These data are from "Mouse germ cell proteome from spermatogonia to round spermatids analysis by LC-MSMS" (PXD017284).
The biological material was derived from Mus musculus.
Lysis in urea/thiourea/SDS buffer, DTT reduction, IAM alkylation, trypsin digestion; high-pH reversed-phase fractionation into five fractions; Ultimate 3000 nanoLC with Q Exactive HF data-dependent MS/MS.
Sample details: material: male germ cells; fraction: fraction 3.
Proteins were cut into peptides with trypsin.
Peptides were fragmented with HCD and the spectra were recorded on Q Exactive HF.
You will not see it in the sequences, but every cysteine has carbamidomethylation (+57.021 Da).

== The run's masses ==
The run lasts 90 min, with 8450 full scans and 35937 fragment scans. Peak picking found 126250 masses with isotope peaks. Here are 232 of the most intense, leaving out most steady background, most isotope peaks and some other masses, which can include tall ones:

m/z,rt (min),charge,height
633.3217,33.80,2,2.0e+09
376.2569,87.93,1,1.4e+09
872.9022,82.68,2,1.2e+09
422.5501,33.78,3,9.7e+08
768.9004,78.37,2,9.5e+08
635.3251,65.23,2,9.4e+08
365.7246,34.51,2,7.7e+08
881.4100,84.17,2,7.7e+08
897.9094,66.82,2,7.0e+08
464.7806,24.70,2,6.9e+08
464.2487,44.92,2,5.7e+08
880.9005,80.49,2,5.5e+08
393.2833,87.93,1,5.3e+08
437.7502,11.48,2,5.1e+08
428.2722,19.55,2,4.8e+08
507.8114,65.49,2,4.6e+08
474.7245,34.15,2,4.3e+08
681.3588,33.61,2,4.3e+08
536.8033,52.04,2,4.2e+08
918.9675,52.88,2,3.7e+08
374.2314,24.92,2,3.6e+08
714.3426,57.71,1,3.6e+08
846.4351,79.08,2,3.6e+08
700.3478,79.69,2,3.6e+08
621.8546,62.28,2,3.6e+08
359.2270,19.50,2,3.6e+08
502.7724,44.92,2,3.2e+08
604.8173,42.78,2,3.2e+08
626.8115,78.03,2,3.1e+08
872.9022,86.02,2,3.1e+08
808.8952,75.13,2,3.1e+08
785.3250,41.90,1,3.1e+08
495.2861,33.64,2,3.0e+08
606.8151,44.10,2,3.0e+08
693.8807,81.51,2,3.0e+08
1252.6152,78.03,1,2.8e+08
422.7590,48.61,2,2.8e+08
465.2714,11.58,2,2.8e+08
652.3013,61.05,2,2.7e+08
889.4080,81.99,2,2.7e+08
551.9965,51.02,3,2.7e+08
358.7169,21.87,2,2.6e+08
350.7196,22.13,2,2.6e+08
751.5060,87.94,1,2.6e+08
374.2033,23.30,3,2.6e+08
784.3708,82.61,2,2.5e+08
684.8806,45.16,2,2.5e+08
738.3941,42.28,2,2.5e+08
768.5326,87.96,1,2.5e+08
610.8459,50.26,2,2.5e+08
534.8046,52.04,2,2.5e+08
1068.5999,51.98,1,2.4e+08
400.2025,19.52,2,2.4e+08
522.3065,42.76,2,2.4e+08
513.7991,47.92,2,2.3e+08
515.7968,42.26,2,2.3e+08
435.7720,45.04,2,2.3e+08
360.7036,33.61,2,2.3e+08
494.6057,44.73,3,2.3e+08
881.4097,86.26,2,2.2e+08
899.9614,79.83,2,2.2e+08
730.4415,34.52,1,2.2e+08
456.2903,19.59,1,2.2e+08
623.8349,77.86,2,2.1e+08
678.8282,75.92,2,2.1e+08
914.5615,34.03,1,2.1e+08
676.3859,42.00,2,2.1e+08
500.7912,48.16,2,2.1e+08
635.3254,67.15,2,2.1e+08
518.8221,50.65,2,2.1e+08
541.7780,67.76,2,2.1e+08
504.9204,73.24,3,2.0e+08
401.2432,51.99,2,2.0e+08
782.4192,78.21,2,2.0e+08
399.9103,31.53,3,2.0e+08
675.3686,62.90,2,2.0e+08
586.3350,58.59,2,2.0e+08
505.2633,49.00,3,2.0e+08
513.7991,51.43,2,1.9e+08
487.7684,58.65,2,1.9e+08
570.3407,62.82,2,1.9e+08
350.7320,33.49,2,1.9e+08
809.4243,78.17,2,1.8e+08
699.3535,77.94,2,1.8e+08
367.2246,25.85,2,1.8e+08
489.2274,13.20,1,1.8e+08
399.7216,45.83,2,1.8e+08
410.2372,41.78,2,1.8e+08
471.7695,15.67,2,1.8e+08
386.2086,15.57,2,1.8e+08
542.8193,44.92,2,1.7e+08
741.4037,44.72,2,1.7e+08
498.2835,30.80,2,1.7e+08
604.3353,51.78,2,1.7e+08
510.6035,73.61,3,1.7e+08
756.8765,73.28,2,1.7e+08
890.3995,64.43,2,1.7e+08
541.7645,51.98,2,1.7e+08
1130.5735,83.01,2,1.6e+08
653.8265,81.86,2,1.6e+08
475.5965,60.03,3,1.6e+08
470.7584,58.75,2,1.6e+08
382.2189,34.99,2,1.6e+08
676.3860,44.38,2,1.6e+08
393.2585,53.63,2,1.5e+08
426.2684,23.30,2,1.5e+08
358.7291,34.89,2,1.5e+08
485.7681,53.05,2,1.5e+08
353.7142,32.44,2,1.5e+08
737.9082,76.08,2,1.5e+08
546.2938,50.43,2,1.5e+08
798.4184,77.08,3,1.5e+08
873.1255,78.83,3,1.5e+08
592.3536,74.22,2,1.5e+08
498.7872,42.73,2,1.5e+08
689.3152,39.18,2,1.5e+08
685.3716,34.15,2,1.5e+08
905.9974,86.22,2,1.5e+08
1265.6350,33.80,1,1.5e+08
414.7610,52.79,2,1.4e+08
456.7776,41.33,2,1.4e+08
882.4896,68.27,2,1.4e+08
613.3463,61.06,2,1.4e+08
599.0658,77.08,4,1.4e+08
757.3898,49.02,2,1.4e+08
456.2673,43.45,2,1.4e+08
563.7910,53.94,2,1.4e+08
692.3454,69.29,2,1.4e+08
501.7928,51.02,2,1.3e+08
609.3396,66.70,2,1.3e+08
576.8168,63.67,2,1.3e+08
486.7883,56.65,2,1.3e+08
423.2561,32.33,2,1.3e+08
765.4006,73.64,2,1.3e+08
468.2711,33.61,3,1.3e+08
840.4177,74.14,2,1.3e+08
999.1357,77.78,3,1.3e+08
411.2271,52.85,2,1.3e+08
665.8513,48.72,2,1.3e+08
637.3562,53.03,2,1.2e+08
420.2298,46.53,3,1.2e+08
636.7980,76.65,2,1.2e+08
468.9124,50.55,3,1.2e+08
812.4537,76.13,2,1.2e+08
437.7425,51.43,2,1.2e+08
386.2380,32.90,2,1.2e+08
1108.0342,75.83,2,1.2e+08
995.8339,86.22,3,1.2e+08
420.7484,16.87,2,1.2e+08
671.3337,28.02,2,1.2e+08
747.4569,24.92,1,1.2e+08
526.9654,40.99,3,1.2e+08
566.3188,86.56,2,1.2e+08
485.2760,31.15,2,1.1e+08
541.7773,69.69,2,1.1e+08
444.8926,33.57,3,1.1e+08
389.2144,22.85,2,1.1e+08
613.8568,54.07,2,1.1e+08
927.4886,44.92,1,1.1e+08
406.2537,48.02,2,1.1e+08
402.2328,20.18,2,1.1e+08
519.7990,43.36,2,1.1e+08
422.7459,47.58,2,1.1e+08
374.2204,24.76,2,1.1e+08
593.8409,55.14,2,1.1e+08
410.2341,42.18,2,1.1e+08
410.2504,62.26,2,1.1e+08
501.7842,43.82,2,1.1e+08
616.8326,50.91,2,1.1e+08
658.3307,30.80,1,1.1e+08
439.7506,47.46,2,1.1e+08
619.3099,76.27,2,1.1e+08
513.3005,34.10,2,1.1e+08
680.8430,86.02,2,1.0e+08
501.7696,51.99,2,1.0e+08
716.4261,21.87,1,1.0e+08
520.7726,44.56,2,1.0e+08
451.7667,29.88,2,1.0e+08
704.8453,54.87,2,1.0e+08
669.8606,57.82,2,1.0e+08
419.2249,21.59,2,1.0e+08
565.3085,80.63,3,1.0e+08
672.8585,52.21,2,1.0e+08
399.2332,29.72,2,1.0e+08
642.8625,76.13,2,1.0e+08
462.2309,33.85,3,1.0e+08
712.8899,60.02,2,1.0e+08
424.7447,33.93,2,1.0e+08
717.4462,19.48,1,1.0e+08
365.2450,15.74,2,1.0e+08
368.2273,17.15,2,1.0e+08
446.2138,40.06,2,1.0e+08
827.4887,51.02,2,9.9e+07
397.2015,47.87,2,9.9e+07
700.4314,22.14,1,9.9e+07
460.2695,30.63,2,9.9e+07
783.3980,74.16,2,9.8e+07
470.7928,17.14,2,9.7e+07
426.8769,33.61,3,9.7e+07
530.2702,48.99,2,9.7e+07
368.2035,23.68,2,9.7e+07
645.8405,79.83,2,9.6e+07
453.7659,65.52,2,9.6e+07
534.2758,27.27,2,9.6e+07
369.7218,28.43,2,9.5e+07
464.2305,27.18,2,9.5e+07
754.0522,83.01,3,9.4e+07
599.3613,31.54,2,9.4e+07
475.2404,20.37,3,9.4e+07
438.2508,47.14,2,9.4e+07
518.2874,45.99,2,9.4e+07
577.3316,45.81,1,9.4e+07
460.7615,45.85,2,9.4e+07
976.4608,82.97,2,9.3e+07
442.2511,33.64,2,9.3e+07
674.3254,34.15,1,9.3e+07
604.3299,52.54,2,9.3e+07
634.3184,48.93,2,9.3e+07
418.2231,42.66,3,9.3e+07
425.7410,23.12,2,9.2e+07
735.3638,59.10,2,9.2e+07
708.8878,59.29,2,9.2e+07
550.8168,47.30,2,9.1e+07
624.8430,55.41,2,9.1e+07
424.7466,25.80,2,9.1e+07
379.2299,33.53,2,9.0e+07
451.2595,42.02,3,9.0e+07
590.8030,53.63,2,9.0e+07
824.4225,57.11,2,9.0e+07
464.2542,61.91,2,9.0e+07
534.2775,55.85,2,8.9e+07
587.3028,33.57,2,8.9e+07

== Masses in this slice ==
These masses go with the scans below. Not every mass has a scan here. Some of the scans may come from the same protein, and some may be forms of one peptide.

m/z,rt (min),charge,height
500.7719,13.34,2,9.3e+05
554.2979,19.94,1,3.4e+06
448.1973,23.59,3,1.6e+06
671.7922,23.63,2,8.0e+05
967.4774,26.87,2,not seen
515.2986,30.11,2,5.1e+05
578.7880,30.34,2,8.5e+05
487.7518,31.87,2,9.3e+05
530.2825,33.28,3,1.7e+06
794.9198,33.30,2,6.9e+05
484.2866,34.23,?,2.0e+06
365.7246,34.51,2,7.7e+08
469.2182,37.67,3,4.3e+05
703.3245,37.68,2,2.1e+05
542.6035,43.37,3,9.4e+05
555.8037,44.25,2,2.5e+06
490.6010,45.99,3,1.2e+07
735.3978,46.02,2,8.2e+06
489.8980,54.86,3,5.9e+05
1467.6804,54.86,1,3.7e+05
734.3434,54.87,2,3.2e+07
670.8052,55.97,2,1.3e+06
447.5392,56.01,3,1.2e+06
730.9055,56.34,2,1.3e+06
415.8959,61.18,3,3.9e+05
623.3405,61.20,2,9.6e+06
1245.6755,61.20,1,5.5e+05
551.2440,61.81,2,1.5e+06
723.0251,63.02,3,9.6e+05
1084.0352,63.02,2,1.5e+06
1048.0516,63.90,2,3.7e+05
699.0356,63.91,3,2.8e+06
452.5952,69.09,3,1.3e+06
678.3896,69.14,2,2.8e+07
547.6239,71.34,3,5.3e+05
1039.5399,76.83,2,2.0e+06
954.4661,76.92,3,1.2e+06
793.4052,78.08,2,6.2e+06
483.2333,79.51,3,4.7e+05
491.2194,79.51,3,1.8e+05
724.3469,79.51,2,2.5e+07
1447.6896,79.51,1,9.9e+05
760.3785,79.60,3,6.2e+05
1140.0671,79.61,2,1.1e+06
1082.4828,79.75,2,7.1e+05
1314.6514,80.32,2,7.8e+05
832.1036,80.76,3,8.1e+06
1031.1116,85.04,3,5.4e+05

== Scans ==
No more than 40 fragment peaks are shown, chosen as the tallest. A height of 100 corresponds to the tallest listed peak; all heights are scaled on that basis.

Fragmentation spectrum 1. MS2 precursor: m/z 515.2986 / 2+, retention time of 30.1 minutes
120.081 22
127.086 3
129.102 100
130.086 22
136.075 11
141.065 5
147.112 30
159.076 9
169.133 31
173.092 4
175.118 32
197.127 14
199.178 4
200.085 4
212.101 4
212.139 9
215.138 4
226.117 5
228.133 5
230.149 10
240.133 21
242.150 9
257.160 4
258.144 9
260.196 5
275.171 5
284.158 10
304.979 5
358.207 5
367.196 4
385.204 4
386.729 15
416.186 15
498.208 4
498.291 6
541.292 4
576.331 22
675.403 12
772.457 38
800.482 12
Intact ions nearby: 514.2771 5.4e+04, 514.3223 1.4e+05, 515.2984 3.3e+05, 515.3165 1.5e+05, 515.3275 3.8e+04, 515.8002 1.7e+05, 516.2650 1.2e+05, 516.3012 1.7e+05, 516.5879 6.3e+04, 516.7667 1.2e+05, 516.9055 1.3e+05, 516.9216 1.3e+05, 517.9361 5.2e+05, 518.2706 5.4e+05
Peak annotations: 147.112 [y1+ +K], 275.171 [y2+ +Q], 576.331 [y5+ +STL], 675.403 [y6+ +V], 772.457 [y7+ +P], 386.729 [y7++], 159.076 [b2+ +AS], 258.144 [b3+ +V], 541.292 [b6+ +PVS], 129.102 [y1-H2O+], 130.086 [y1-NH3+], 257.160 [y2-H2O+], 141.065 [b2-H2O+], 240.133 [b3-H2O+], 230.149 [a3+], 284.158 [int(SVP)], 385.204 [int(PVST)], 498.291 [int(PVSTL)]
Putative peptide: ASVPVSTLQK (prob. 0.99)
From: Bromodomain containing 10 (Brd10, H3BKP8)

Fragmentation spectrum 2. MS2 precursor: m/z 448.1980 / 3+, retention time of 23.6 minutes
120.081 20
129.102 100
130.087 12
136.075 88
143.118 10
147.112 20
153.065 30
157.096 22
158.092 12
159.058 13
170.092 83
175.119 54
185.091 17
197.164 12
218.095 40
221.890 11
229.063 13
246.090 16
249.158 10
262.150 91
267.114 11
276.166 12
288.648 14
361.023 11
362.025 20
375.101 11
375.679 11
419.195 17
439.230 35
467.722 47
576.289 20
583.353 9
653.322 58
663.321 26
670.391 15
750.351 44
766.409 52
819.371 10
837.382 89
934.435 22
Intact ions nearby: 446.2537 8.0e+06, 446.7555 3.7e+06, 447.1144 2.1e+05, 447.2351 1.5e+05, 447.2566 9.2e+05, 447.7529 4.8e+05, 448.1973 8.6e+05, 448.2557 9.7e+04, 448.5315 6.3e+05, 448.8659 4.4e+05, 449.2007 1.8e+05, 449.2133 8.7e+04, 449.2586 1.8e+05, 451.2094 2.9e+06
Peak annotations: 175.119 [y1+ +R], 276.166 [y2+ +T], 439.230 [y3+ +Y], 576.289 [y4+ +H], 288.648 [y4++], 663.321 [y5+ +S], 750.351 [y6+ +S], 375.679 [y6++], 837.382 [y7+ +S], 419.195 [y7++], 934.435 [y8+ +P], 467.722 [y8++], 246.090 [b2+ +NM], 158.092 [y1-NH3+], 819.371 [y7-H2O+], 229.063 [b2-NH3+], 218.095 [a2+], 157.096 [int(PS-CO)], 185.091 [int(PS)], 136.075 [imm(Y)]
Putative peptide: NMYPSSSHYTR (prob. 0.99)
From: Protein SGT1 homolog (Sugt1, Q9CX34)

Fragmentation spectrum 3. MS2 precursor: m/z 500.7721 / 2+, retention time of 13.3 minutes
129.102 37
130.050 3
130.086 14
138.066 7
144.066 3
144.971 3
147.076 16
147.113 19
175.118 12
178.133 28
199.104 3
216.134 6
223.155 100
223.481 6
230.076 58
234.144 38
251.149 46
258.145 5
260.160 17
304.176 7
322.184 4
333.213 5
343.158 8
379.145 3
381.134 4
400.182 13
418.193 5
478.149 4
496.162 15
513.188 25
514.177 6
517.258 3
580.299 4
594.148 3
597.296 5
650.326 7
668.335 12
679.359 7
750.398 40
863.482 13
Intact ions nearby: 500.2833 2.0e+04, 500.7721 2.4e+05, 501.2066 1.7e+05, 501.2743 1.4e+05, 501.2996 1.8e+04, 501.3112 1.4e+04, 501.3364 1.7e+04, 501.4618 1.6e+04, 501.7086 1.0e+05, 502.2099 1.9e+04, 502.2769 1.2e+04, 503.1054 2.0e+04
Peak annotations: 147.113 [y1+ +K], 234.144 [y2+ +S], 333.213 [y3+ +V], 679.359 [y7+], 750.398 [y8+ +A], 863.482 [y9+ +I], 251.149 [b2+ +HI], 322.184 [b3+ +A], 597.296 [b6+ +TSS], 668.335 [b7+ +A], 129.102 [y1-H2O+], 130.086 [y1-NH3+], 216.134 [y2-H2O+], 304.176 [b3-H2O+], 650.326 [b7-H2O+], 223.155 [a2+], 258.145 [int(SAV)]
Putative peptide: HIATSSAVSK (prob. 0.99)
From: Vacuolar protein sorting-associated protein 35 (Vps35, Q9EQH3)

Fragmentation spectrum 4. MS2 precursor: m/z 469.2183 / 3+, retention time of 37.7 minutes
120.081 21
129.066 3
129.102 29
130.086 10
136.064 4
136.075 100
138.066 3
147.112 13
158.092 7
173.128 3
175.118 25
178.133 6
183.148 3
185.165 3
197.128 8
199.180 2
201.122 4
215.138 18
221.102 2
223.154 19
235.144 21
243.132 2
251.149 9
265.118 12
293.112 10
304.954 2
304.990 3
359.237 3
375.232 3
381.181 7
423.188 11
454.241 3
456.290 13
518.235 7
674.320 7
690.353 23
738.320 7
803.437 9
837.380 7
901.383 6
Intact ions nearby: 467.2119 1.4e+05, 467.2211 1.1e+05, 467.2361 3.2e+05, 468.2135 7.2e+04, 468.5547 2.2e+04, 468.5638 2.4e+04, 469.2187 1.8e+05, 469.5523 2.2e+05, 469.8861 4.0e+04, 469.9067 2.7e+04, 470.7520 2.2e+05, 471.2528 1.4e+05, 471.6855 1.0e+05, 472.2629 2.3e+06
Peak annotations: 147.112 [y1+ +K], 381.181 [y3+ +M(ox)S], 518.235 [y4+ +H], 738.320 [y6+ +GY], 901.383 [y7+ +Y], 129.102 [y1-H2O+], 130.086 [y1-NH3+], 454.241 [y4-CH4SO+], 674.320 [y6-CH4SO+], 837.380 [y7-CH4SO+], 235.144 [a2+], 136.075 [imm(Y)]
Putative peptide: VYEIYGYHM(ox)SK (prob. 0.99)
From: Glucose 1,6-bisphosphate synthase (Pgm2l1, Q8CAA7)

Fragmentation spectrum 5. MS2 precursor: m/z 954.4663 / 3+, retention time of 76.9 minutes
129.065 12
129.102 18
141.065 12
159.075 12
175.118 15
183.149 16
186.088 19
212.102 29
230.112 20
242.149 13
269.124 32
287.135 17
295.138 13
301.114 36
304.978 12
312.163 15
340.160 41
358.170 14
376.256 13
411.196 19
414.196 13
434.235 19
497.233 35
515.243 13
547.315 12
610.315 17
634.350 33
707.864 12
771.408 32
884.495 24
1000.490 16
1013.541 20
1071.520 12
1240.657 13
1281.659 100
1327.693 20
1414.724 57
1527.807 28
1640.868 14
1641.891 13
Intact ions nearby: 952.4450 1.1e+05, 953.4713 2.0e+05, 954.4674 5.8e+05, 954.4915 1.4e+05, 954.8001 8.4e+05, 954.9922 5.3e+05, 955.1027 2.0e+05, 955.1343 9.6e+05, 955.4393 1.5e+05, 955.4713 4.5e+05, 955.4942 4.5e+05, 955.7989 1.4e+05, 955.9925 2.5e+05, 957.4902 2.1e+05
Peak annotations: 175.118 [y1+ +R], 434.235 [y4+ +TTG], 547.315 [y5+ +L], 634.350 [y6+ +S], 771.408 [y7+ +H], 884.495 [y8+ +L], 1013.541 [y9+ +E], 1240.657 [y11+ +NL], 1327.693 [y12+ +S], 1414.724 [y13+ +S], 707.864 [y13++], 1527.807 [y14+ +I], 1640.868 [y15+ +L], 129.065 [b2+ +GA], 186.088 [b3+ +G], 287.135 [b4+ +T], 358.170 [b5+ +A], 269.124 [b4-H2O+], 340.160 [b5-H2O+], 411.196 [b6-H2O+], 141.065 [int(GT-H2O)], 159.075 [int(GT)], 212.102 [int(TQ-H2O)], 230.112 [int(TQ)], 242.149 [int(QL)]
Putative peptide: GAGTAADTDMTTQLISSNLELHSLTTGR (prob. 0.99)
From: Proteasome subunit beta type-7 (Psmb7, P70195)

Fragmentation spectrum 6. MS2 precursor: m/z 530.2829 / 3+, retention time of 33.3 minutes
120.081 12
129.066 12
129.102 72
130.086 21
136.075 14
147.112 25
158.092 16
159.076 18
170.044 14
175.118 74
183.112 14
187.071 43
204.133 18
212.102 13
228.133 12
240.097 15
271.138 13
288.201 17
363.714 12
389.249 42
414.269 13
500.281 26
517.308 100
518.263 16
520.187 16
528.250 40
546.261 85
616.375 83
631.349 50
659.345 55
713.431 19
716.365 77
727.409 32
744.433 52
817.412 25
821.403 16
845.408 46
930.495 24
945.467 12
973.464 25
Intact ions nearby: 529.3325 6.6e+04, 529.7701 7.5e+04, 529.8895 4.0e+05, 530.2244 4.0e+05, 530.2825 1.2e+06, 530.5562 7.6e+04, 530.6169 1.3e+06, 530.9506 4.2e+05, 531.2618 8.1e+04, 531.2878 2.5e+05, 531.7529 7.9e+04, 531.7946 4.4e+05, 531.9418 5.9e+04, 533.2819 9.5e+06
Peak annotations: 175.118 [y1+ +R], 288.201 [y2+ +L], 389.249 [y3+ +T], 517.308 [y4+ +Q], 616.375 [y5+ +V], 744.433 [y6+ +Q], 930.495 [y8+ +GE], 546.261 [b5+], 659.345 [b6+ +L], 716.365 [b7+ +G], 845.408 [b8+ +E], 973.464 [b9+ +Q], 158.092 [y1-NH3+], 500.281 [y4-NH3+], 727.409 [y6-NH3+], 363.714 [y6-H2O++], 528.250 [b5-H2O+], 518.263 [a5+], 631.349 [a6+], 817.412 [a8+], 945.467 [a9+], 159.076 [int(GE-CO)], 187.071 [int(GE)], 228.133 [int(QV)]
Putative peptide: RQSSSLGEQVQTLR (prob. 0.99)
From: Rootletin (Crocc, Q8CJ40)

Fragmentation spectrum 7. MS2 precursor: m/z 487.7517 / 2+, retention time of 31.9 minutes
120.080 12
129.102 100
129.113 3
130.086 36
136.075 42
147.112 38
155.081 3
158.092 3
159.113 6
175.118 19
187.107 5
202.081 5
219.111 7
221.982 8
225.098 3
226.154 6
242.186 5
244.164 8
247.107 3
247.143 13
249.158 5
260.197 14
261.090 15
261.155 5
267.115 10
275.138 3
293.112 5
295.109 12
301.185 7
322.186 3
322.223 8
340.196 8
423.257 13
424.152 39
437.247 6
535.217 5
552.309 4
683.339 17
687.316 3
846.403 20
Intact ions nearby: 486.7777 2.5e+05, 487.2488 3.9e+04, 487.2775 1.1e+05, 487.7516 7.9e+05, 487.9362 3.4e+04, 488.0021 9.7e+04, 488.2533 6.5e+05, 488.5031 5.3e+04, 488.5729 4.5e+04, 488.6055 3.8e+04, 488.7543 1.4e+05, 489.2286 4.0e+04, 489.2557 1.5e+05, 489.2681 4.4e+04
Peak annotations: 147.112 [y1+ +K], 260.197 [y2+ +L], 423.257 [y3+ +Y], 552.309 [y4+ +E], 683.339 [y5+ +M], 846.403 [y6+ +Y], 129.102 [y1-H2O+], 130.086 [y1-NH3+], 242.186 [y2-H2O+], 275.138 [b2-NH3+], 535.217 [b4-NH3+], 424.152 [int(YME)], 136.075 [imm(Y)]
Putative peptide: KYMEYLK (prob. 0.99)
From: Bromodomain adjacent to zinc finger domain protein 1A (Baz1a, O88379)

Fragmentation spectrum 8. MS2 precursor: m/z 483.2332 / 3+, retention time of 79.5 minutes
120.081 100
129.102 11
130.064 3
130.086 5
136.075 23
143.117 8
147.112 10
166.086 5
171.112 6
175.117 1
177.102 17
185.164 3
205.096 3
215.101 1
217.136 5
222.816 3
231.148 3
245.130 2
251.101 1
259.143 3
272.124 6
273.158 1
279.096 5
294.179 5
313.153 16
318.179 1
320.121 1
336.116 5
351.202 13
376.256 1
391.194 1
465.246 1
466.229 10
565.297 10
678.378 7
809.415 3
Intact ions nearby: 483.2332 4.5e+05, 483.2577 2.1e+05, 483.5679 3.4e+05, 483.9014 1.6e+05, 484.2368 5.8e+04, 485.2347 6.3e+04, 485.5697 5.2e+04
Peak annotations: 147.112 [y1+ +K], 294.179 [y2+ +F], 351.202 [y3+ +G], 466.229 [y4+ +D], 565.297 [y5+ +V], 678.378 [y6+ +L], 809.415 [y7+ +M], 205.096 [b2+ +GF], 129.102 [y1-H2O+], 130.086 [y1-NH3+], 177.102 [a2+], 215.101 [int(VD)], 217.136 [int(ML-CO)], 245.130 [int(ML)], 251.101 [int(YD-CO)], 272.124 [int(DGV)], 279.096 [int(YD)], 320.121 [int(DGF)], 336.116 [int(YDG)], 120.081 [imm(F)], 136.075 [imm(Y)]
Putative peptide: GFYDGVMLVDGFK (prob. 0.99)
From: Leucine--tRNA ligase, cytoplasmic (Lars1, Q8BMJ2)

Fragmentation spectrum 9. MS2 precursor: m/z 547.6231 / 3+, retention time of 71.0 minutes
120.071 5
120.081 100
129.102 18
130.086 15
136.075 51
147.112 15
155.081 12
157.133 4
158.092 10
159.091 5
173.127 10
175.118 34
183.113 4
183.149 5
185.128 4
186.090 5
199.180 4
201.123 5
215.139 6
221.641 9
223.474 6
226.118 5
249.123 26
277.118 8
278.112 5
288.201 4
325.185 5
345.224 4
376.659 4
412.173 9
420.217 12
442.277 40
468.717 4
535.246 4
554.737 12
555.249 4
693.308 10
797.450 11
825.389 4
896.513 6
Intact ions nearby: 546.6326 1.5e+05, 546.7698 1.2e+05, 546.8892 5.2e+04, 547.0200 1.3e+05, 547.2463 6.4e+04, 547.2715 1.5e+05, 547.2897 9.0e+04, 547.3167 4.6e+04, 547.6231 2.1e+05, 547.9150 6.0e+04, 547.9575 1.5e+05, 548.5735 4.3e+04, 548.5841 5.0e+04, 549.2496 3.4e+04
Peak annotations: 147.112 [y1+ +K], 797.450 [y7+], 896.513 [y8+ +V], 277.118 [b2+ +FE], 129.102 [y1-H2O+], 130.086 [y1-NH3+], 249.123 [a2+], 226.118 [int(PGA)], 325.185 [int(PGAV)], 120.081 [imm(F)]
Putative peptide: FESGPGAVVHSLLAEK (prob. 0.90)
From: Bridge-like lipid transfer protein family member 3B (Bltp3b, A2RSJ4)

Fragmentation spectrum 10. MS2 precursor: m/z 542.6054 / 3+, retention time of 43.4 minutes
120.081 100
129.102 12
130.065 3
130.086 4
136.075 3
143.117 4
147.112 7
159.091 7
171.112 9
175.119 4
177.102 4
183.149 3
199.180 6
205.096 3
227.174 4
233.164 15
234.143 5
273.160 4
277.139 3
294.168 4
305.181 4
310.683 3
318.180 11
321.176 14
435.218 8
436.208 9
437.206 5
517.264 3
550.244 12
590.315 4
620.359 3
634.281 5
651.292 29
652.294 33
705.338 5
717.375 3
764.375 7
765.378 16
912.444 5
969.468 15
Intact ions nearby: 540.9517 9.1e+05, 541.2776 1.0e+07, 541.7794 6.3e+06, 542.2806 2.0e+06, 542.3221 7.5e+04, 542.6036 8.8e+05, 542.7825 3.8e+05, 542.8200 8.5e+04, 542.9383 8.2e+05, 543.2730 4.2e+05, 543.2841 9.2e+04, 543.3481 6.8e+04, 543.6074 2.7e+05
Peak annotations: 147.112 [y1+ +K], 305.181 [y3+ +TG], 590.315 [y6+ +GLD], 705.338 [y7+ +D], 294.168 [b2+ +HR], 129.102 [y1-H2O+], 130.086 [y1-NH3+], 437.206 [y8-H2O++], 277.139 [b2-NH3+], 517.264 [b5-H2O+], 717.375 [b7-H2O+], 159.091 [imm(W)]
Putative peptide: HRPGSISWDGLDTGK (prob. 0.90)
From: a variant or close relative of Phosphatidylethanolamine-binding protein 2 (Pbp2, Q8VIN1)

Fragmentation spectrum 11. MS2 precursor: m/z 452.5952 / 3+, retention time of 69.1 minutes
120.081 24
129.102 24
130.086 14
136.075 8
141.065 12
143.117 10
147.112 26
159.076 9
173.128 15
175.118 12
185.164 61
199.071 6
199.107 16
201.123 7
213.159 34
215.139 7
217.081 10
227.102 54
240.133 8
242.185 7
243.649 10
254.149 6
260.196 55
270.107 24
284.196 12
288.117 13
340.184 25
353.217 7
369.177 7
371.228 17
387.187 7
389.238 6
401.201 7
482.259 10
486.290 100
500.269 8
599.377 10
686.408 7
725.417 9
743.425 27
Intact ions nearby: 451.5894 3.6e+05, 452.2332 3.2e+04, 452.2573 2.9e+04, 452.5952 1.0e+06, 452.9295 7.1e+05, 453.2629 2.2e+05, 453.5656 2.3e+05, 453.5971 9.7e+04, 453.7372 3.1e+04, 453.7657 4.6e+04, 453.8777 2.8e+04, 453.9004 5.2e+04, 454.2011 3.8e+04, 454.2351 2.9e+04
Peak annotations: 147.112 [y1+ +K], 260.196 [y2+ +L], 389.238 [y3+ +E], 486.290 [y4+ +P], 243.649 [y4++], 599.377 [y5+ +L], 686.408 [y6+ +S], 743.425 [y7+ +G], 213.159 [b2+ +VI], 284.196 [b3+ +A], 371.228 [b4+ +S], 500.269 [b5+ +E], 129.102 [y1-H2O+], 130.086 [y1-NH3+], 242.185 [y2-H2O+], 725.417 [y7-H2O+], 353.217 [b4-H2O+], 482.259 [b5-H2O+], 185.164 [a2+], 141.065 [int(AS-H2O)], 159.076 [int(AS)], 173.128 [int(SL-CO)], 199.071 [int(SE-H2O)], 199.107 [int(PE-CO)], 201.123 [int(SL)], 217.081 [int(SE)], 227.102 [int(PE)], 270.107 [int(ASE-H2O)], 288.117 [int(ASE)], 340.184 [int(LPE)], 387.187 [int(SELG)], 401.201 [int(IASE)]
Putative peptide: VIASELGSLPELK (prob. 0.99)
From: Leucine--tRNA ligase, cytoplasmic (Lars1, Q8BMJ2)

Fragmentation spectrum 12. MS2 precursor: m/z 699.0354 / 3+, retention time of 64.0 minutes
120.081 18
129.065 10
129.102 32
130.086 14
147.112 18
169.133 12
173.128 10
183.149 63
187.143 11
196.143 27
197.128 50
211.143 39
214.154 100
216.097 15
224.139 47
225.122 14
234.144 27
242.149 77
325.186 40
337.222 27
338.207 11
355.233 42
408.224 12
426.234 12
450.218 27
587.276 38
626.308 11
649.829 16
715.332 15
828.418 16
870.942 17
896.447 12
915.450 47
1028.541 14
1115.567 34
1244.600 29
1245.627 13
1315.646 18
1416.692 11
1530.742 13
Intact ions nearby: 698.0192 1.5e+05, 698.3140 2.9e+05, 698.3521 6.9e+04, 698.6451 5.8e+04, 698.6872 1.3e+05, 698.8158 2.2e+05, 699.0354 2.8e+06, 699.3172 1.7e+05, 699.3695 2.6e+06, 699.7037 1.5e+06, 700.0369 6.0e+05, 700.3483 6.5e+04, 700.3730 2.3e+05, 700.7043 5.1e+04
Peak annotations: 147.112 [y1+ +K], 234.144 [y2+ +S], 450.218 [y4+ +SE], 587.276 [y5+ +H], 715.332 [y6+ +Q], 828.418 [y7+ +L], 915.450 [y8+ +S], 1028.541 [y9+ +L], 1115.567 [y10+ +S], 1244.600 [y11+ +E], 1315.646 [y12+ +A], 1416.692 [y13+ +T], 1530.742 [y14+ +N], 870.942 [y16++ +PL], 242.149 [b2+ +QL], 355.233 [b3+ +I], 129.102 [y1-H2O+], 130.086 [y1-NH3+], 224.139 [b2-H2O+], 225.122 [b2-NH3+], 337.222 [b3-H2O+], 338.207 [b3-NH3+], 214.154 [a2+], 183.149 [int(IP-CO)], 211.143 [int(IP)], 216.097 [int(NT)], 325.186 [int(PLN)], 426.234 [int(PLNT)], 626.308 [int(PLNTAE)]
Putative peptide: QLIPLNTAESLSLQHSESK (prob. 0.99)
From: Bromodomain adjacent to zinc finger domain protein 1A (Baz1a, O88379)

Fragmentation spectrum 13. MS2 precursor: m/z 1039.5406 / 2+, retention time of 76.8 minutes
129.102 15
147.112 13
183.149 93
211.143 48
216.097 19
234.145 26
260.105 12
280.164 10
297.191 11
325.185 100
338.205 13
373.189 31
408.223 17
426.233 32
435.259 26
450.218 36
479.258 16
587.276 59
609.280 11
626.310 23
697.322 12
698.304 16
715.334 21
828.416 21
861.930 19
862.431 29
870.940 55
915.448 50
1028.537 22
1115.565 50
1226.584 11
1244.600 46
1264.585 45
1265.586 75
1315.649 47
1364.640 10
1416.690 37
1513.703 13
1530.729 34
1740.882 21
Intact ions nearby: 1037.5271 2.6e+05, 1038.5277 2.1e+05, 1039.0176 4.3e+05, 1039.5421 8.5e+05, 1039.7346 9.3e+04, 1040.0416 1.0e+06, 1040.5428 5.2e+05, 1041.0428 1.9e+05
Against scan 12, this peptide measures about 17.02 Da lighter. The peaks in common include scan 12's y8+, y9+, y10+, y11+, y12+, y13+, y14+ and y16++.
Peak annotations: 147.112 [y1+ +K], 234.145 [y2+ +S], 450.218 [y4+ +SE], 587.276 [y5+ +H], 715.334 [y6+ +Q], 828.416 [y7+ +L], 915.448 [y8+ +S], 1028.537 [y9+ +L], 1115.565 [y10+ +S], 1244.600 [y11+ +E], 1315.649 [y12+ +A], 1416.690 [y13+ +T], 1530.729 [y14+ +N], 1740.882 [y16+ +PL], 870.940 [y16++], 338.205 [b3+ +(pyro)-QLI], 435.259 [b4+ +P], 129.102 [y1-H2O+], 697.322 [y6-H2O+], 698.304 [y6-NH3+], 1226.584 [y11-H2O+], 1513.703 [y14-NH3+], 861.930 [y16-H2O++], 862.431 [y16-NH3++], 183.149 [int(IP-CO)], 211.143 [int(IP)], 216.097 [int(NT)], 325.185 [int(PLN)], 426.233 [int(PLNT)], 626.310 [int(PLNTAE)]
Putative peptide: (pyro)-QLIPLNTAESLSLQHSESK (prob. 0.99)
From: Bromodomain adjacent to zinc finger domain protein 1A (Baz1a, O88379)

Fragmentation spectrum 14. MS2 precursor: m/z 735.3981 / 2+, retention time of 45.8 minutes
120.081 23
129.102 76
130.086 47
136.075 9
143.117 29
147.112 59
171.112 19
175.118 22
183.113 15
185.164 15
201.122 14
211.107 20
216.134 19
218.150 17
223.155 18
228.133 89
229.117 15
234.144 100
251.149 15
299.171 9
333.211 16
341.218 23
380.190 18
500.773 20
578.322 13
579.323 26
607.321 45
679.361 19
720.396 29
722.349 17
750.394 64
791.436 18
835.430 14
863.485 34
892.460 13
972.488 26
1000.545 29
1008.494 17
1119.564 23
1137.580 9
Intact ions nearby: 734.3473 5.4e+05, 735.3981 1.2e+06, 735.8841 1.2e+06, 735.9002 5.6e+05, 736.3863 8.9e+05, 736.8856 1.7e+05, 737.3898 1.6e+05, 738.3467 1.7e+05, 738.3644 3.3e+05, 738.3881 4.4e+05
Relative to scan 3, the neutral mass is about 469.25 Da heavier. Recurring here: scan 3's y1+, y2+, y3+, y7+, y8+ and y9+. Shifted by that mass: scan 3's b2+ to 720.396 (b6+ here), b3+ to 791.436 (b7+ here), b7+ to 1137.580 (b11+ here).
Peak annotations: 147.112 [y1+ +K], 234.144 [y2+ +S], 333.211 [y3+ +V], 578.322 [y6+ +SSA], 679.361 [y7+ +T], 750.394 [y8+ +A], 863.485 [y9+ +I], 1000.545 [y10+ +H], 500.773 [y10++], 228.133 [b2+ +LN], 341.218 [b3+ +L], 607.321 [b5+ +EH], 720.396 [b6+ +I], 791.436 [b7+ +A], 1137.580 [b11+], 129.102 [y1-H2O+], 130.086 [y1-NH3+], 216.134 [y2-H2O+], 211.107 [b2-NH3+], 1119.564 [b11-H2O+], 579.323 [a5+], 223.155 [int(HI-CO)], 251.149 [int(HI)], 380.190 [int(LEH)]
Putative peptide: LNLEHIATSSAVSK (prob. 0.99)
From: Vacuolar protein sorting-associated protein 35 (Vps35, Q9EQH3)
Further peaks fit a co-eluting peptide: GLQTVHINENFAK, charge 2, m/z 735.89; its peaks: 171.112 [b2+], 218.150 [y2+], 299.171 [b3+], 722.349 [y6+], 835.430 [y7+], 972.488 [y8+]

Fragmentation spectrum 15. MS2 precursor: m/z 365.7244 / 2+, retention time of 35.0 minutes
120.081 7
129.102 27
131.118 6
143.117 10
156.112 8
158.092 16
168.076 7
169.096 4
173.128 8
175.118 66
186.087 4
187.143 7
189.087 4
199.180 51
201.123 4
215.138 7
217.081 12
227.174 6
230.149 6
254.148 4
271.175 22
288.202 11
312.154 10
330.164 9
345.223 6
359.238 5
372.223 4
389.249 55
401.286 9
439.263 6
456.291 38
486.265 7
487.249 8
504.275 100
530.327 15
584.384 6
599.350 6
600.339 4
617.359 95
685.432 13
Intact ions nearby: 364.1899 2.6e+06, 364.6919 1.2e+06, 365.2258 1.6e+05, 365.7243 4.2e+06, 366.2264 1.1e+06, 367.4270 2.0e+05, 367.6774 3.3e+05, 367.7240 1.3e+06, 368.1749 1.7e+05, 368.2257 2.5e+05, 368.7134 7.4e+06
Peak annotations: none made
Putative peptide: not identified

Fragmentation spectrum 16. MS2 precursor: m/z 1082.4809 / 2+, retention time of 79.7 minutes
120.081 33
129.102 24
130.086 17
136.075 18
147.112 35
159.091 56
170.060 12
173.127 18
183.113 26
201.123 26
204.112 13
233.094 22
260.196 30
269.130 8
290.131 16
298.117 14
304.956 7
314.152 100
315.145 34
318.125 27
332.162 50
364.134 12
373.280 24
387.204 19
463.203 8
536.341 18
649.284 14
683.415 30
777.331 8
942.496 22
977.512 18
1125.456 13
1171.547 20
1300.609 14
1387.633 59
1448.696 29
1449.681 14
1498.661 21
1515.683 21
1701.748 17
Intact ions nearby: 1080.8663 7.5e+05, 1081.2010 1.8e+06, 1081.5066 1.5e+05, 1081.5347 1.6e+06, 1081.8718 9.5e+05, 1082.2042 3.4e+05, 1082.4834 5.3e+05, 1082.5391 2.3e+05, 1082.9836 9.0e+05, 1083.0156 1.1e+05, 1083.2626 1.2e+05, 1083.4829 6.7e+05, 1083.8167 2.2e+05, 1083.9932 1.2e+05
Peak annotations: 147.112 [y1+ +K], 260.196 [y2+ +L], 373.280 [y3+ +L], 536.341 [y4+ +Y], 683.415 [y5+ +F], 942.496 [y8+ +SGD], 1171.547 [y10+ +ND], 1300.609 [y11+ +E], 1387.633 [y12+ +S], 1515.683 [y13+ +Q], 1701.748 [y14+ +W], 201.123 [b2+ +VT], 332.162 [b3+ +M], 463.203 [b4+ +M], 649.284 [b5+ +W], 777.331 [b6+ +Q], 129.102 [y1-H2O+], 130.086 [y1-NH3+], 1498.661 [y13-NH3+], 183.113 [b2-H2O+], 314.152 [b3-H2O+], 173.127 [a2+], 233.094 [int(TM)], 290.131 [int(MW-CO)], 315.145 [int(WQ)], 318.125 [int(MW)], 364.134 [int(TMM)], 120.081 [imm(F)], 136.075 [imm(Y)], 159.091 [imm(W)]
Putative peptide: VTMMWQSENDSGDFYLLK (prob. 0.99)
From: Ubiquitin carboxyl-terminal hydrolase 26 (Usp26, Q99MX1)

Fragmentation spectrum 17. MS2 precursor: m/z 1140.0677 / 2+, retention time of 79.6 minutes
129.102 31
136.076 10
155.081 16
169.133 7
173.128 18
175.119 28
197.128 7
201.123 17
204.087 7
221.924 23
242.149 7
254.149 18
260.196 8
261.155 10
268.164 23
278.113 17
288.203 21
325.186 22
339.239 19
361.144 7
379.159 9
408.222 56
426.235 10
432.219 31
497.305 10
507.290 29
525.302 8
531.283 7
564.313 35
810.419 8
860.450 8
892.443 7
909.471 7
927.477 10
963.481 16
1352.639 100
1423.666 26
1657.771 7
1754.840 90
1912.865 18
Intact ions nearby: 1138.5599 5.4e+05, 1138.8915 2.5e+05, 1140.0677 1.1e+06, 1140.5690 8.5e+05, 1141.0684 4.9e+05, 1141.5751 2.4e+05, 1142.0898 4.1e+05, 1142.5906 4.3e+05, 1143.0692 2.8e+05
Peak annotations: 175.119 [y1+ +R], 288.203 [y2+ +I], 564.313 [y4+ +FE], 892.443 [y7+ +NVD], 963.481 [y8+ +A], 1352.639 [y11+ +PYE], 1423.666 [y12+ +A], 1657.771 [y14+ +SF], 1754.840 [y15+ +P], 197.128 [b2+ +VP], 254.149 [b3+ +G], 525.302 [b6+ +LGT], 927.477 [b10+], 507.290 [b6-H2O+], 909.471 [b10-H2O+], 169.133 [a2+], 497.305 [a6+], 155.081 [int(PG)], 268.164 [int(PGL)], 325.186 [int(PGLG)], 426.235 [int(PGLGT)], 136.076 [imm(Y)]
Putative peptide: VPGLGTPSFAPYEANVDFEIR (prob. 0.99)
From: DNA polymerase delta catalytic subunit (Pold1, P52431)

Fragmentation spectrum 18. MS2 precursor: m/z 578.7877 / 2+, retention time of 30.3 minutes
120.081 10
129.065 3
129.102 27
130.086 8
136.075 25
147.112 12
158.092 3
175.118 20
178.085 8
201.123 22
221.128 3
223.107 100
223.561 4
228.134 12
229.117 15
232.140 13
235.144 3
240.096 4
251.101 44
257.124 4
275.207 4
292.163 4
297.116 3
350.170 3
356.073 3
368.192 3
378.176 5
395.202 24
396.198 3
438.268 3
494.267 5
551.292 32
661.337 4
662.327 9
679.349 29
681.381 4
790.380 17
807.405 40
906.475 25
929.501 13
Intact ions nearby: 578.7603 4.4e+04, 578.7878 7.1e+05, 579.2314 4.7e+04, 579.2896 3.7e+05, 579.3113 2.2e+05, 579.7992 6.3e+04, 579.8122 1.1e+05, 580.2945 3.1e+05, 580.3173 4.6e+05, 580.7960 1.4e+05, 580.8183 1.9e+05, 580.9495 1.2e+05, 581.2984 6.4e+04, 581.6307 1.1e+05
Peak annotations: 175.118 [y1+ +R], 232.140 [y2+ +G], 395.202 [y3+ +Y], 494.267 [y4+ +V], 551.292 [y5+ +G], 679.349 [y6+ +Q], 807.405 [y7+ +Q], 906.475 [y8+ +V], 251.101 [b2+ +SY], 350.170 [b3+ +V], 158.092 [y1-NH3+], 378.176 [y3-NH3+], 662.327 [y6-NH3+], 790.380 [y7-NH3+], 223.107 [a2+], 228.134 [int(VQ)], 257.124 [int(QQ)], 136.075 [imm(Y)]
Putative peptide: SYVQQGVYGR (prob. 0.99)
From: Zinc finger MIZ domain-containing protein 2 (Zmiz2, Q8CIE2)

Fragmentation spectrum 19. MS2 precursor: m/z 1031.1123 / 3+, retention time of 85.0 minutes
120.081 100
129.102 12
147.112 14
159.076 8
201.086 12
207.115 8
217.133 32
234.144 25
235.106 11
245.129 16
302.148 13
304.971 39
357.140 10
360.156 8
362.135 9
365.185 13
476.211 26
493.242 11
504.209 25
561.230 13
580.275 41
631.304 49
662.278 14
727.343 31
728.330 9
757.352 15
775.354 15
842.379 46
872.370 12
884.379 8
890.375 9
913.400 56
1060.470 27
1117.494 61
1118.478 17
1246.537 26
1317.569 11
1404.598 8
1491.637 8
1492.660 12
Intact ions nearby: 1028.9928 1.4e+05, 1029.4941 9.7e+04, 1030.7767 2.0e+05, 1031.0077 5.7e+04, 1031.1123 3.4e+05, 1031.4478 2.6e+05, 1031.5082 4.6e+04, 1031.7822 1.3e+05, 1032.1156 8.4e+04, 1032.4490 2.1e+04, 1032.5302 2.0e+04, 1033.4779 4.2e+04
Peak annotations: 147.112 [y1+ +K], 234.144 [y2+ +S], 365.185 [y3+ +M], 493.242 [y4+ +Q], 580.275 [y5+ +S], 727.343 [y6+ +F], 842.379 [y7+ +D], 913.400 [y8+ +A], 1060.470 [y9+ +F], 1117.494 [y10+ +G], 1246.537 [y11+ +E], 1317.569 [y12+ +A], 1404.598 [y13+ +S], 1491.637 [y14+ +S], 357.140 [b4+], 504.209 [b5+ +F], 561.230 [b6+ +G], 662.278 [b7+ +T], 775.354 [b8+ +L], 890.375 [b9+ +D], 129.102 [y1-H2O+], 476.211 [y4-NH3+], 757.352 [b8-H2O+], 872.370 [b9-H2O+], 159.076 [int(GT)], 201.086 [int(AE)], 217.133 [int(PF-CO)], 235.106 [int(SF)], 245.129 [int(PF)], 302.148 [int(PFG)], 360.156 [int(DPF)], 631.304 [int(PFGTLD)], 120.081 [imm(F)]
Putative peptide: GSDPFGTLDPFGSSSFSSAEGFADFSQMSK selected as M+1 (prob. 0.99)
From: Epidermal growth factor receptor substrate 15-like 1 (Eps15l1, Q60902)

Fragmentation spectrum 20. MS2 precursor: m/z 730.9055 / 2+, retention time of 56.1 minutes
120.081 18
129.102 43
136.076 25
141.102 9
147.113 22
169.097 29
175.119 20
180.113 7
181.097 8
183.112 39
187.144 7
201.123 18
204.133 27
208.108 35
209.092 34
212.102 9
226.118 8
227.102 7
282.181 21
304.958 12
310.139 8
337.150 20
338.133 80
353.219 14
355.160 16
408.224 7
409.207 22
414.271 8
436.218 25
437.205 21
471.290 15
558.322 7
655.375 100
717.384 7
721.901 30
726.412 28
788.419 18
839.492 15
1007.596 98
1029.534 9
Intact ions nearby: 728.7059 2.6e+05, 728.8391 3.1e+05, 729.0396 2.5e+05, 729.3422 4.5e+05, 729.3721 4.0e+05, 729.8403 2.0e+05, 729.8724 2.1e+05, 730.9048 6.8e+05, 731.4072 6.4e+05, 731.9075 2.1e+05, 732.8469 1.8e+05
Peak annotations: 147.113 [y1+ +K], 204.133 [y2+ +G], 414.271 [y4+ +PL], 471.290 [y5+ +G], 558.322 [y6+ +S], 655.375 [y7+ +P], 726.412 [y8+ +A], 839.492 [y9+ +L], 1007.596 [y11+ +PA], 226.118 [b2+ +QP], 355.160 [b3+ +E], 129.102 [y1-H2O+], 208.108 [b2-H2O+], 209.092 [b2-NH3+], 337.150 [b3-H2O+], 338.133 [b3-NH3+], 436.218 [b4-H2O+], 437.205 [b4-NH3+], 717.384 [b7-H2O+], 788.419 [b8-H2O+], 1029.534 [b11-H2O+], 721.901 [precursor-H2O++], 141.102 [int(PA-CO)], 169.097 [int(PA)], 227.102 [int(PE)], 282.181 [int(PAL)], 353.219 [int(PALA)]
Putative peptide: QPEVPALAPSGPLGK (prob. 0.99)
From: Putative monooxygenase p33MONOX (P33monox, Q9DBN4)

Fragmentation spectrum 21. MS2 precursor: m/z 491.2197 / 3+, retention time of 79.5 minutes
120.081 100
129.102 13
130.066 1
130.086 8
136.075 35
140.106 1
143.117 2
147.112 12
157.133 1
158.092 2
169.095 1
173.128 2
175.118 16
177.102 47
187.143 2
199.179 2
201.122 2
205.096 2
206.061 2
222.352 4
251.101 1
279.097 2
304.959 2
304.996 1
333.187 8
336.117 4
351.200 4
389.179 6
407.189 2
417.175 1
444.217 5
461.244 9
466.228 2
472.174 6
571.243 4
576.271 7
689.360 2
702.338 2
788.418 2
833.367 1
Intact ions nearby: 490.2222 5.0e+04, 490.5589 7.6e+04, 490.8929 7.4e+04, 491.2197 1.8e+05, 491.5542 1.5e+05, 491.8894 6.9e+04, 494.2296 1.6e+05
Peak annotations: 147.112 [y1+ +K], 351.200 [y3+ +GF], 702.338 [y6+ +LVD(al)], 833.367 [y7+ +M], 205.096 [b2+ +GF], 129.102 [y1-H2O+], 130.086 [y1-NH3+], 333.187 [y3-H2O+], 472.174 [y4-H2O+], 571.243 [y5-H2O+], 177.102 [a2+], 251.101 [int(YD-CO)], 279.097 [int(YD)], 336.117 [int(YDG)], 120.081 [imm(F)], 136.075 [imm(Y)]
Putative peptide: GFYDGVMLVDGFK + an aluminium ion in place of three protons (+23.958 Da) (site open) (prob. 0.40)
From: Leucine--tRNA ligase, cytoplasmic (Lars1, Q8BMJ2), if the peptide is right

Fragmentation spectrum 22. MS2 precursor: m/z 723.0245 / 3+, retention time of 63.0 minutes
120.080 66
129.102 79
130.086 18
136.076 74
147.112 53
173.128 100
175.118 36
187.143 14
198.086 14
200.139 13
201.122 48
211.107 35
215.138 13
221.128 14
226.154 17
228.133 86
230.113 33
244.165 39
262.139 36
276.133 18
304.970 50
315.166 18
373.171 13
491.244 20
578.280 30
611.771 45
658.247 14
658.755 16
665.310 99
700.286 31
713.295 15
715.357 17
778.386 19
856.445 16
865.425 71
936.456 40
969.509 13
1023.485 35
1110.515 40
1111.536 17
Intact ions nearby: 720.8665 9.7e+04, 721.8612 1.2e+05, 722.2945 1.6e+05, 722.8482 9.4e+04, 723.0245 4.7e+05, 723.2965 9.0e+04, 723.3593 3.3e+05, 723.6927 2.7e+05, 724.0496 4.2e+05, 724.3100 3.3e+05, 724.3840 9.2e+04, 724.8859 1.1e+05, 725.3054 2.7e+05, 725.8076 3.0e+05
Peak annotations: 147.112 [y1+ +K], 262.139 [y2+ +D], 491.244 [y4+ +TQ], 578.280 [y5+ +S], 665.310 [y6+ +S], 778.386 [y7+ +L], 865.425 [y8+ +S], 936.456 [y9+ +A], 1023.485 [y10+ +S], 1110.515 [y11+ +S], 228.133 [b2+ +VQ], 315.166 [b3+ +S], 715.357 [b7+], 129.102 [y1-H2O+], 130.086 [y1-NH3+], 373.171 [y3-NH3+], 211.107 [b2-NH3+], 200.139 [a2+], 173.128 [int(SL-CO)], 187.143 [int(LT-CO)], 201.122 [int(SL)], 215.138 [int(LT)], 230.113 [int(TQ)]
Putative peptide: VQSLTDALTQSSASLSSTQDK (prob. 0.99)
From: Rootletin (Crocc, Q8CJ40)

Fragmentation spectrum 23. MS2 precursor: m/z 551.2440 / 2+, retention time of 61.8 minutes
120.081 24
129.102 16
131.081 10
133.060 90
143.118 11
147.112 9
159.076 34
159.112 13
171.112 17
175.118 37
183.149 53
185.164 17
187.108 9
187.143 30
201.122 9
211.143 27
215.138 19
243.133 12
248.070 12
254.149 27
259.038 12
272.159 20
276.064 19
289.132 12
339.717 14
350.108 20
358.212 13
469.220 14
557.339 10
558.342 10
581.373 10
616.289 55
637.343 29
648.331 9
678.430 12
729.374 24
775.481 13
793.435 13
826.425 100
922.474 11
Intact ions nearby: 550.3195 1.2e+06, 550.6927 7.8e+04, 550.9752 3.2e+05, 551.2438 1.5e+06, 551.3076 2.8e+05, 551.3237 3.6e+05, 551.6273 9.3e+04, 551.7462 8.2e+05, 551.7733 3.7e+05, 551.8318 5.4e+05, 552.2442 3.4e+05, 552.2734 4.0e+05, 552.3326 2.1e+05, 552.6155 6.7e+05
Peak annotations: 175.118 [y1+ +R], 469.220 [y3+ +YM], 616.289 [y4+ +F], 729.374 [y5+ +I], 826.425 [y6+ +P], 276.064 [b2+ +DC], 289.132 [y2-NH3+], 248.070 [a2+], 358.212 [int(PIF)], 120.081 [imm(F)]
Putative peptide: DCPIFYMR (prob. 0.99)
From: DNA polymerase delta catalytic subunit (Pold1, P52431)

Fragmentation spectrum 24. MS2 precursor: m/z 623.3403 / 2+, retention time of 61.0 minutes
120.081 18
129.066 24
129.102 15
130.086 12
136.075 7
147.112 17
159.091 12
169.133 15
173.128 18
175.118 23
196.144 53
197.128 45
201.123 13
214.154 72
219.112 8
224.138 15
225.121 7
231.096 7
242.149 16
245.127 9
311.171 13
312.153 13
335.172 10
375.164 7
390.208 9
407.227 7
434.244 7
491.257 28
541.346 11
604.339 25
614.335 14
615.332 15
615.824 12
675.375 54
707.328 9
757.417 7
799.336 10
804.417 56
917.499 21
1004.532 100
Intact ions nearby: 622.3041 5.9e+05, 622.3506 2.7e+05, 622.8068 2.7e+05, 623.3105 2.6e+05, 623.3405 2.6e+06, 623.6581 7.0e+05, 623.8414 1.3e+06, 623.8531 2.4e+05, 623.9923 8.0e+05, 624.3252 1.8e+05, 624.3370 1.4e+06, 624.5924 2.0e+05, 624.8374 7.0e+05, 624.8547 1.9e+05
Peak annotations: 175.118 [y1+ +R], 390.208 [y3+ +QS], 491.257 [y4+ +T], 604.339 [y5+ +L], 675.375 [y6+ +A], 804.417 [y7+ +E], 917.499 [y8+ +L], 1004.532 [y9+ +S], 242.149 [b2+ +QI], 224.138 [b2-H2O+], 225.121 [b2-NH3+], 311.171 [b3-H2O+], 312.153 [b3-NH3+], 214.154 [a2+], 614.335 [precursor-H2O++], 173.128 [int(IS-CO)], 201.123 [int(IS)]
Putative peptide: QISLEALTQSR (prob. 0.99)
From: Ubiquitin carboxyl-terminal hydrolase 26 (Usp26, Q99MX1)

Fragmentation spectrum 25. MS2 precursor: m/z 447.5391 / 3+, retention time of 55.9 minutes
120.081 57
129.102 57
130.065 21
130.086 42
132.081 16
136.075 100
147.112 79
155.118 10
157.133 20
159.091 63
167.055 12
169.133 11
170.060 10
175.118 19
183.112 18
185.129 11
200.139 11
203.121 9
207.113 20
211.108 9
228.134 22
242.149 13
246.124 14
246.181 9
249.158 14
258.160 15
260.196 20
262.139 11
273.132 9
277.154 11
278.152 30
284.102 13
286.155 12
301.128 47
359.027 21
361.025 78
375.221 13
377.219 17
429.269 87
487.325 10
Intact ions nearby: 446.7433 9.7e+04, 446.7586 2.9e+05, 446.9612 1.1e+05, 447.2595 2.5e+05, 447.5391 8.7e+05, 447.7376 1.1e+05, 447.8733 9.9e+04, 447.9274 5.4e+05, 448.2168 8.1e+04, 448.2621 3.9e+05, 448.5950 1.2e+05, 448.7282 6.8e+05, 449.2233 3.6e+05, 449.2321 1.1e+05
Peak annotations: 147.112 [y1+ +K], 278.152 [y2+ +M], 377.219 [y3+ +V], 301.128 [b2+ +YH], 129.102 [y1-H2O+], 130.086 [y1-NH3+], 273.132 [a2+], 258.160 [int(WV-CO)], 286.155 [int(WV)], 120.081 [imm(F)], 136.075 [imm(Y)], 159.091 [imm(W)]
Putative peptide: YHFNESWVMK (prob. 0.90)
From: Ubiquitin carboxyl-terminal hydrolase 26 (Usp26, Q99MX1)

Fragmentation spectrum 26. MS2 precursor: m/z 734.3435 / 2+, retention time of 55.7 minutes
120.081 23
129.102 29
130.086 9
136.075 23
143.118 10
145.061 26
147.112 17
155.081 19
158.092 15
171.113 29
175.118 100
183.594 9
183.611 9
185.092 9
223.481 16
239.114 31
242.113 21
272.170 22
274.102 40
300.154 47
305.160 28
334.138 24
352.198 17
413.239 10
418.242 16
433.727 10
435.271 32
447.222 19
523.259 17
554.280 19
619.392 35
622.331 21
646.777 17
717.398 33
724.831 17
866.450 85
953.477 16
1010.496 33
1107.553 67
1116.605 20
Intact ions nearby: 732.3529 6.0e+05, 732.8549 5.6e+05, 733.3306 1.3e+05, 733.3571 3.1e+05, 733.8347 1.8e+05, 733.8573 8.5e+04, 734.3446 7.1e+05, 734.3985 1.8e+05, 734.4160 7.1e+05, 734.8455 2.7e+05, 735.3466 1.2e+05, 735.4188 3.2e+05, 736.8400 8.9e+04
Peak annotations: 175.118 [y1+ +R], 523.259 [y4+ +SNF], 622.331 [y5+ +V], 866.450 [y7+ +PF], 433.727 [y7++], 953.477 [y8+ +S], 1010.496 [y9+ +G], 1107.553 [y10+ +P], 554.280 [y10++], 145.061 [b2+ +SG], 274.102 [b3+ +E], 158.092 [y1-NH3+], 305.160 [y2-NH3+], 155.081 [int(PG)], 185.092 [int(SP)], 242.113 [int(SPG)], 120.081 [imm(F)]
Putative peptide: SGESPGSPFVSNFR (prob. 0.99)
From: Isoform 3 of TSC22 domain family protein 3 (Tsc22d3, Q9Z2S7-3) (or a close relative)

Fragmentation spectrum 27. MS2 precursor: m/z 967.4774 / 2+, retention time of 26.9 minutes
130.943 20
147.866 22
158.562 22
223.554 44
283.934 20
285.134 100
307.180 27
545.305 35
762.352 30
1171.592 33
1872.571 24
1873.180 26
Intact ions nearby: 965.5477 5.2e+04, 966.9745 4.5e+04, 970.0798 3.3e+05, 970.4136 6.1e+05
Peak annotations: 545.305 [y5+], 1171.592 [y11+], 285.134 [b2+ +FH], 762.352 [b6+]
Putative peptide: FHFSDKPQADSKPVSSR selected as M+1 (prob. 0.60)
From: Bromodomain adjacent to zinc finger domain protein 1A (Baz1a, O88379), if the peptide is right

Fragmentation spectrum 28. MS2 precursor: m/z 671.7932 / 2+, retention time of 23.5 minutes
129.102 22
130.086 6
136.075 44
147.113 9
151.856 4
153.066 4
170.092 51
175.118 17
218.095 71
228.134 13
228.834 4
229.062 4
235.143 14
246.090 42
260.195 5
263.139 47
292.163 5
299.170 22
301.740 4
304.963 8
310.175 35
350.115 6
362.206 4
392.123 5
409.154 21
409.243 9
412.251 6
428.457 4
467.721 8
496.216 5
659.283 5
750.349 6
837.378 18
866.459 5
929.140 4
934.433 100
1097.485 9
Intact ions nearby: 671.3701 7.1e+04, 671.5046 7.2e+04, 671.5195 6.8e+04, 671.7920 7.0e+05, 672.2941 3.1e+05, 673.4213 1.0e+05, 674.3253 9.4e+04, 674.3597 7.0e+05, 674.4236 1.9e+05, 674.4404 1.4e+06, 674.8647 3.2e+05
The same neutral mass as scan 2, in a different charge state and at about the same time. The peaks in common include scan 2's b2+, y1+, y6+, y7+, y8+ and y8++.
Peak annotations: 175.118 [y1+ +R], 750.349 [y6+], 837.378 [y7+ +S], 934.433 [y8+ +P], 467.721 [y8++], 1097.485 [y9+ +Y], 246.090 [b2+ +NM], 409.154 [b3+ +Y], 229.062 [b2-NH3+], 392.123 [b3-NH3+], 218.095 [a2+], 496.216 [int(PSSSH)], 136.075 [imm(Y)]
Putative peptide: NMYPSSSHYTR (prob. 0.99)
From: Protein SGT1 homolog (Sugt1, Q9CX34)

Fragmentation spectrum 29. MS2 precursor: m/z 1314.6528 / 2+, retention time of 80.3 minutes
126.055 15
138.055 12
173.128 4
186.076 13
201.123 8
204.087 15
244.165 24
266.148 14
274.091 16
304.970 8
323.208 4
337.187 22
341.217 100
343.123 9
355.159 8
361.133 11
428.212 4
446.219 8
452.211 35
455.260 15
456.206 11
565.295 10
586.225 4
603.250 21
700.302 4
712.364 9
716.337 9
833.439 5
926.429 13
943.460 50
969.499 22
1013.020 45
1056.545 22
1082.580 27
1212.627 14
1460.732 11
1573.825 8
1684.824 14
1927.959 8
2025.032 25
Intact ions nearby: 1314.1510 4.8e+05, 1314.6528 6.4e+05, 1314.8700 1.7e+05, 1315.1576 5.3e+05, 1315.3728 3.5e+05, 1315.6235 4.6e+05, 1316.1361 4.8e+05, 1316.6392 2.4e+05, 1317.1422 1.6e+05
Peak annotations: none made
Putative peptide: no reliable match

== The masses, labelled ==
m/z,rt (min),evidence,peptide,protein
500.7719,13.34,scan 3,HIATSSAVSK,Vps35
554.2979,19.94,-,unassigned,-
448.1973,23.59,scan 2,NMYPSSSHYTR,Sugt1
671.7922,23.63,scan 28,NMYPSSSHYTR,Sugt1
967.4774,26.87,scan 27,FHFSDKPQADSKPVSSR selected as M+1 (uncertain),"Baz1a, if the peptide is right"
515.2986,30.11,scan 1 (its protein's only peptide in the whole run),ASVPVSTLQK,Brd10 (rests on one peptide)
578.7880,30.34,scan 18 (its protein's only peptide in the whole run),SYVQQGVYGR,Zmiz2 (rests on one peptide)
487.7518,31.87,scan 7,KYMEYLK,Baz1a
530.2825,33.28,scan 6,RQSSSLGEQVQTLR,Crocc
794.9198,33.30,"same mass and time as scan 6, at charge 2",RQSSSLGEQVQTLR,Crocc
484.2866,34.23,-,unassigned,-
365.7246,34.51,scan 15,unassigned,-
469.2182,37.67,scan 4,VYEIYGYHM(ox)SK,Pgm2l1
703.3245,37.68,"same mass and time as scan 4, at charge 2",VYEIYGYHM(ox)SK,Pgm2l1
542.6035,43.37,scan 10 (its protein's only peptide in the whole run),HRPGSISWDGLDTGK,a variant or close relative of Pbp2 (rests on one peptide)
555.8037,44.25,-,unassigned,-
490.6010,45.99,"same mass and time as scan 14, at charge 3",LNLEHIATSSAVSK,Vps35
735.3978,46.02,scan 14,LNLEHIATSSAVSK,Vps35
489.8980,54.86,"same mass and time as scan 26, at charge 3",SGESPGSPFVSNFR,Tsc22d3 (or a close relative)
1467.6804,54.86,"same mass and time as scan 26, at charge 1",SGESPGSPFVSNFR,Tsc22d3 (or a close relative)
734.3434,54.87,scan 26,SGESPGSPFVSNFR,Tsc22d3 (or a close relative)
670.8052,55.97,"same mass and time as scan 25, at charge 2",YHFNESWVMK,Usp26
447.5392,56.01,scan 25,YHFNESWVMK,Usp26
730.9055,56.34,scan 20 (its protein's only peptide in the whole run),QPEVPALAPSGPLGK,P33monox (rests on one peptide)
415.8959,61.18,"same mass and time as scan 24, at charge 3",QISLEALTQSR,Usp26
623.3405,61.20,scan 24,QISLEALTQSR,Usp26
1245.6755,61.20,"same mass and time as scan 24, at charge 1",QISLEALTQSR,Usp26
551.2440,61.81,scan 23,DCPIFYMR,Pold1
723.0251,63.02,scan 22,VQSLTDALTQSSASLSSTQDK,Crocc
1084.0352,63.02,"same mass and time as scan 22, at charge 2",VQSLTDALTQSSASLSSTQDK,Crocc
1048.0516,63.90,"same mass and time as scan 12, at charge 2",QLIPLNTAESLSLQHSESK,Baz1a
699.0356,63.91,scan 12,QLIPLNTAESLSLQHSESK,Baz1a
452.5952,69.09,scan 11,VIASELGSLPELK,Lars1
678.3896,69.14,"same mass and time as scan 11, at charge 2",VIASELGSLPELK,Lars1
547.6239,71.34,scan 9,FESGPGAVVHSLLAEK,Bltp3b
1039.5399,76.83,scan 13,(pyro)-QLIPLNTAESLSLQHSESK,Baz1a
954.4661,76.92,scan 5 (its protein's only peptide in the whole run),GAGTAADTDMTTQLISSNLELHSLTTGR,Psmb7 (rests on one peptide)
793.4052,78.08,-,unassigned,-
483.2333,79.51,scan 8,GFYDGVMLVDGFK,Lars1
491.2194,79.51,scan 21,GFYDGVMLVDGFK with an aluminium ion in place of three protons (+23.958 Da) (unlocalised) (only a guess),"Lars1, if the peptide is right"
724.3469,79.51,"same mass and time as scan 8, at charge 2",GFYDGVMLVDGFK,Lars1
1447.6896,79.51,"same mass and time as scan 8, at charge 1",GFYDGVMLVDGFK,Lars1
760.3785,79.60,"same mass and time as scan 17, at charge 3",VPGLGTPSFAPYEANVDFEIR,Pold1
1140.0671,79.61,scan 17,VPGLGTPSFAPYEANVDFEIR,Pold1
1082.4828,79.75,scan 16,VTMMWQSENDSGDFYLLK,Usp26
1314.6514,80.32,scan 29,unassigned,-
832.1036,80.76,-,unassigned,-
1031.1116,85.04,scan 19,GSDPFGTLDPFGSSSFSSAEGFADFSQMSK selected as M+1,Eps15l1

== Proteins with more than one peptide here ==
- Scans 3 and 14: 2 peptides of Vacuolar protein sorting-associated protein 35 (Vps35, Q9EQH3). These scans cover residues 383-396 of its 796 residues.
- Scans 6 and 22: 2 peptides of Rootletin (Crocc, Q8CJ40). These scans cover residues 1721-1741 and 1775-1788 of its 2009 residues.
- Scans 7, 12 and 13: 2 peptides of Bromodomain adjacent to zinc finger domain protein 1A (Baz1a, O88379). These scans cover residues 387-393 and 1386-1404 of its 1555 residues. Scan 27 may belong here too.
- Scans 8 and 11: 2 peptides of Leucine--tRNA ligase, cytoplasmic (Lars1, Q8BMJ2). These scans cover residues 473-485 and 973-985 of its 1178 residues. Scan 21 may belong here too.
- Scans 16, 24 and 25: 3 peptides of Ubiquitin carboxyl-terminal hydrolase 26 (Usp26, Q99MX1). These scans cover residues 392-409, 514-523 and 678-688 of its 835 residues.
- Scans 17 and 23: 2 peptides of DNA polymerase delta catalytic subunit (Pold1, P52431). These scans cover residues 231-251 and 1073-1080 of its 1105 residues.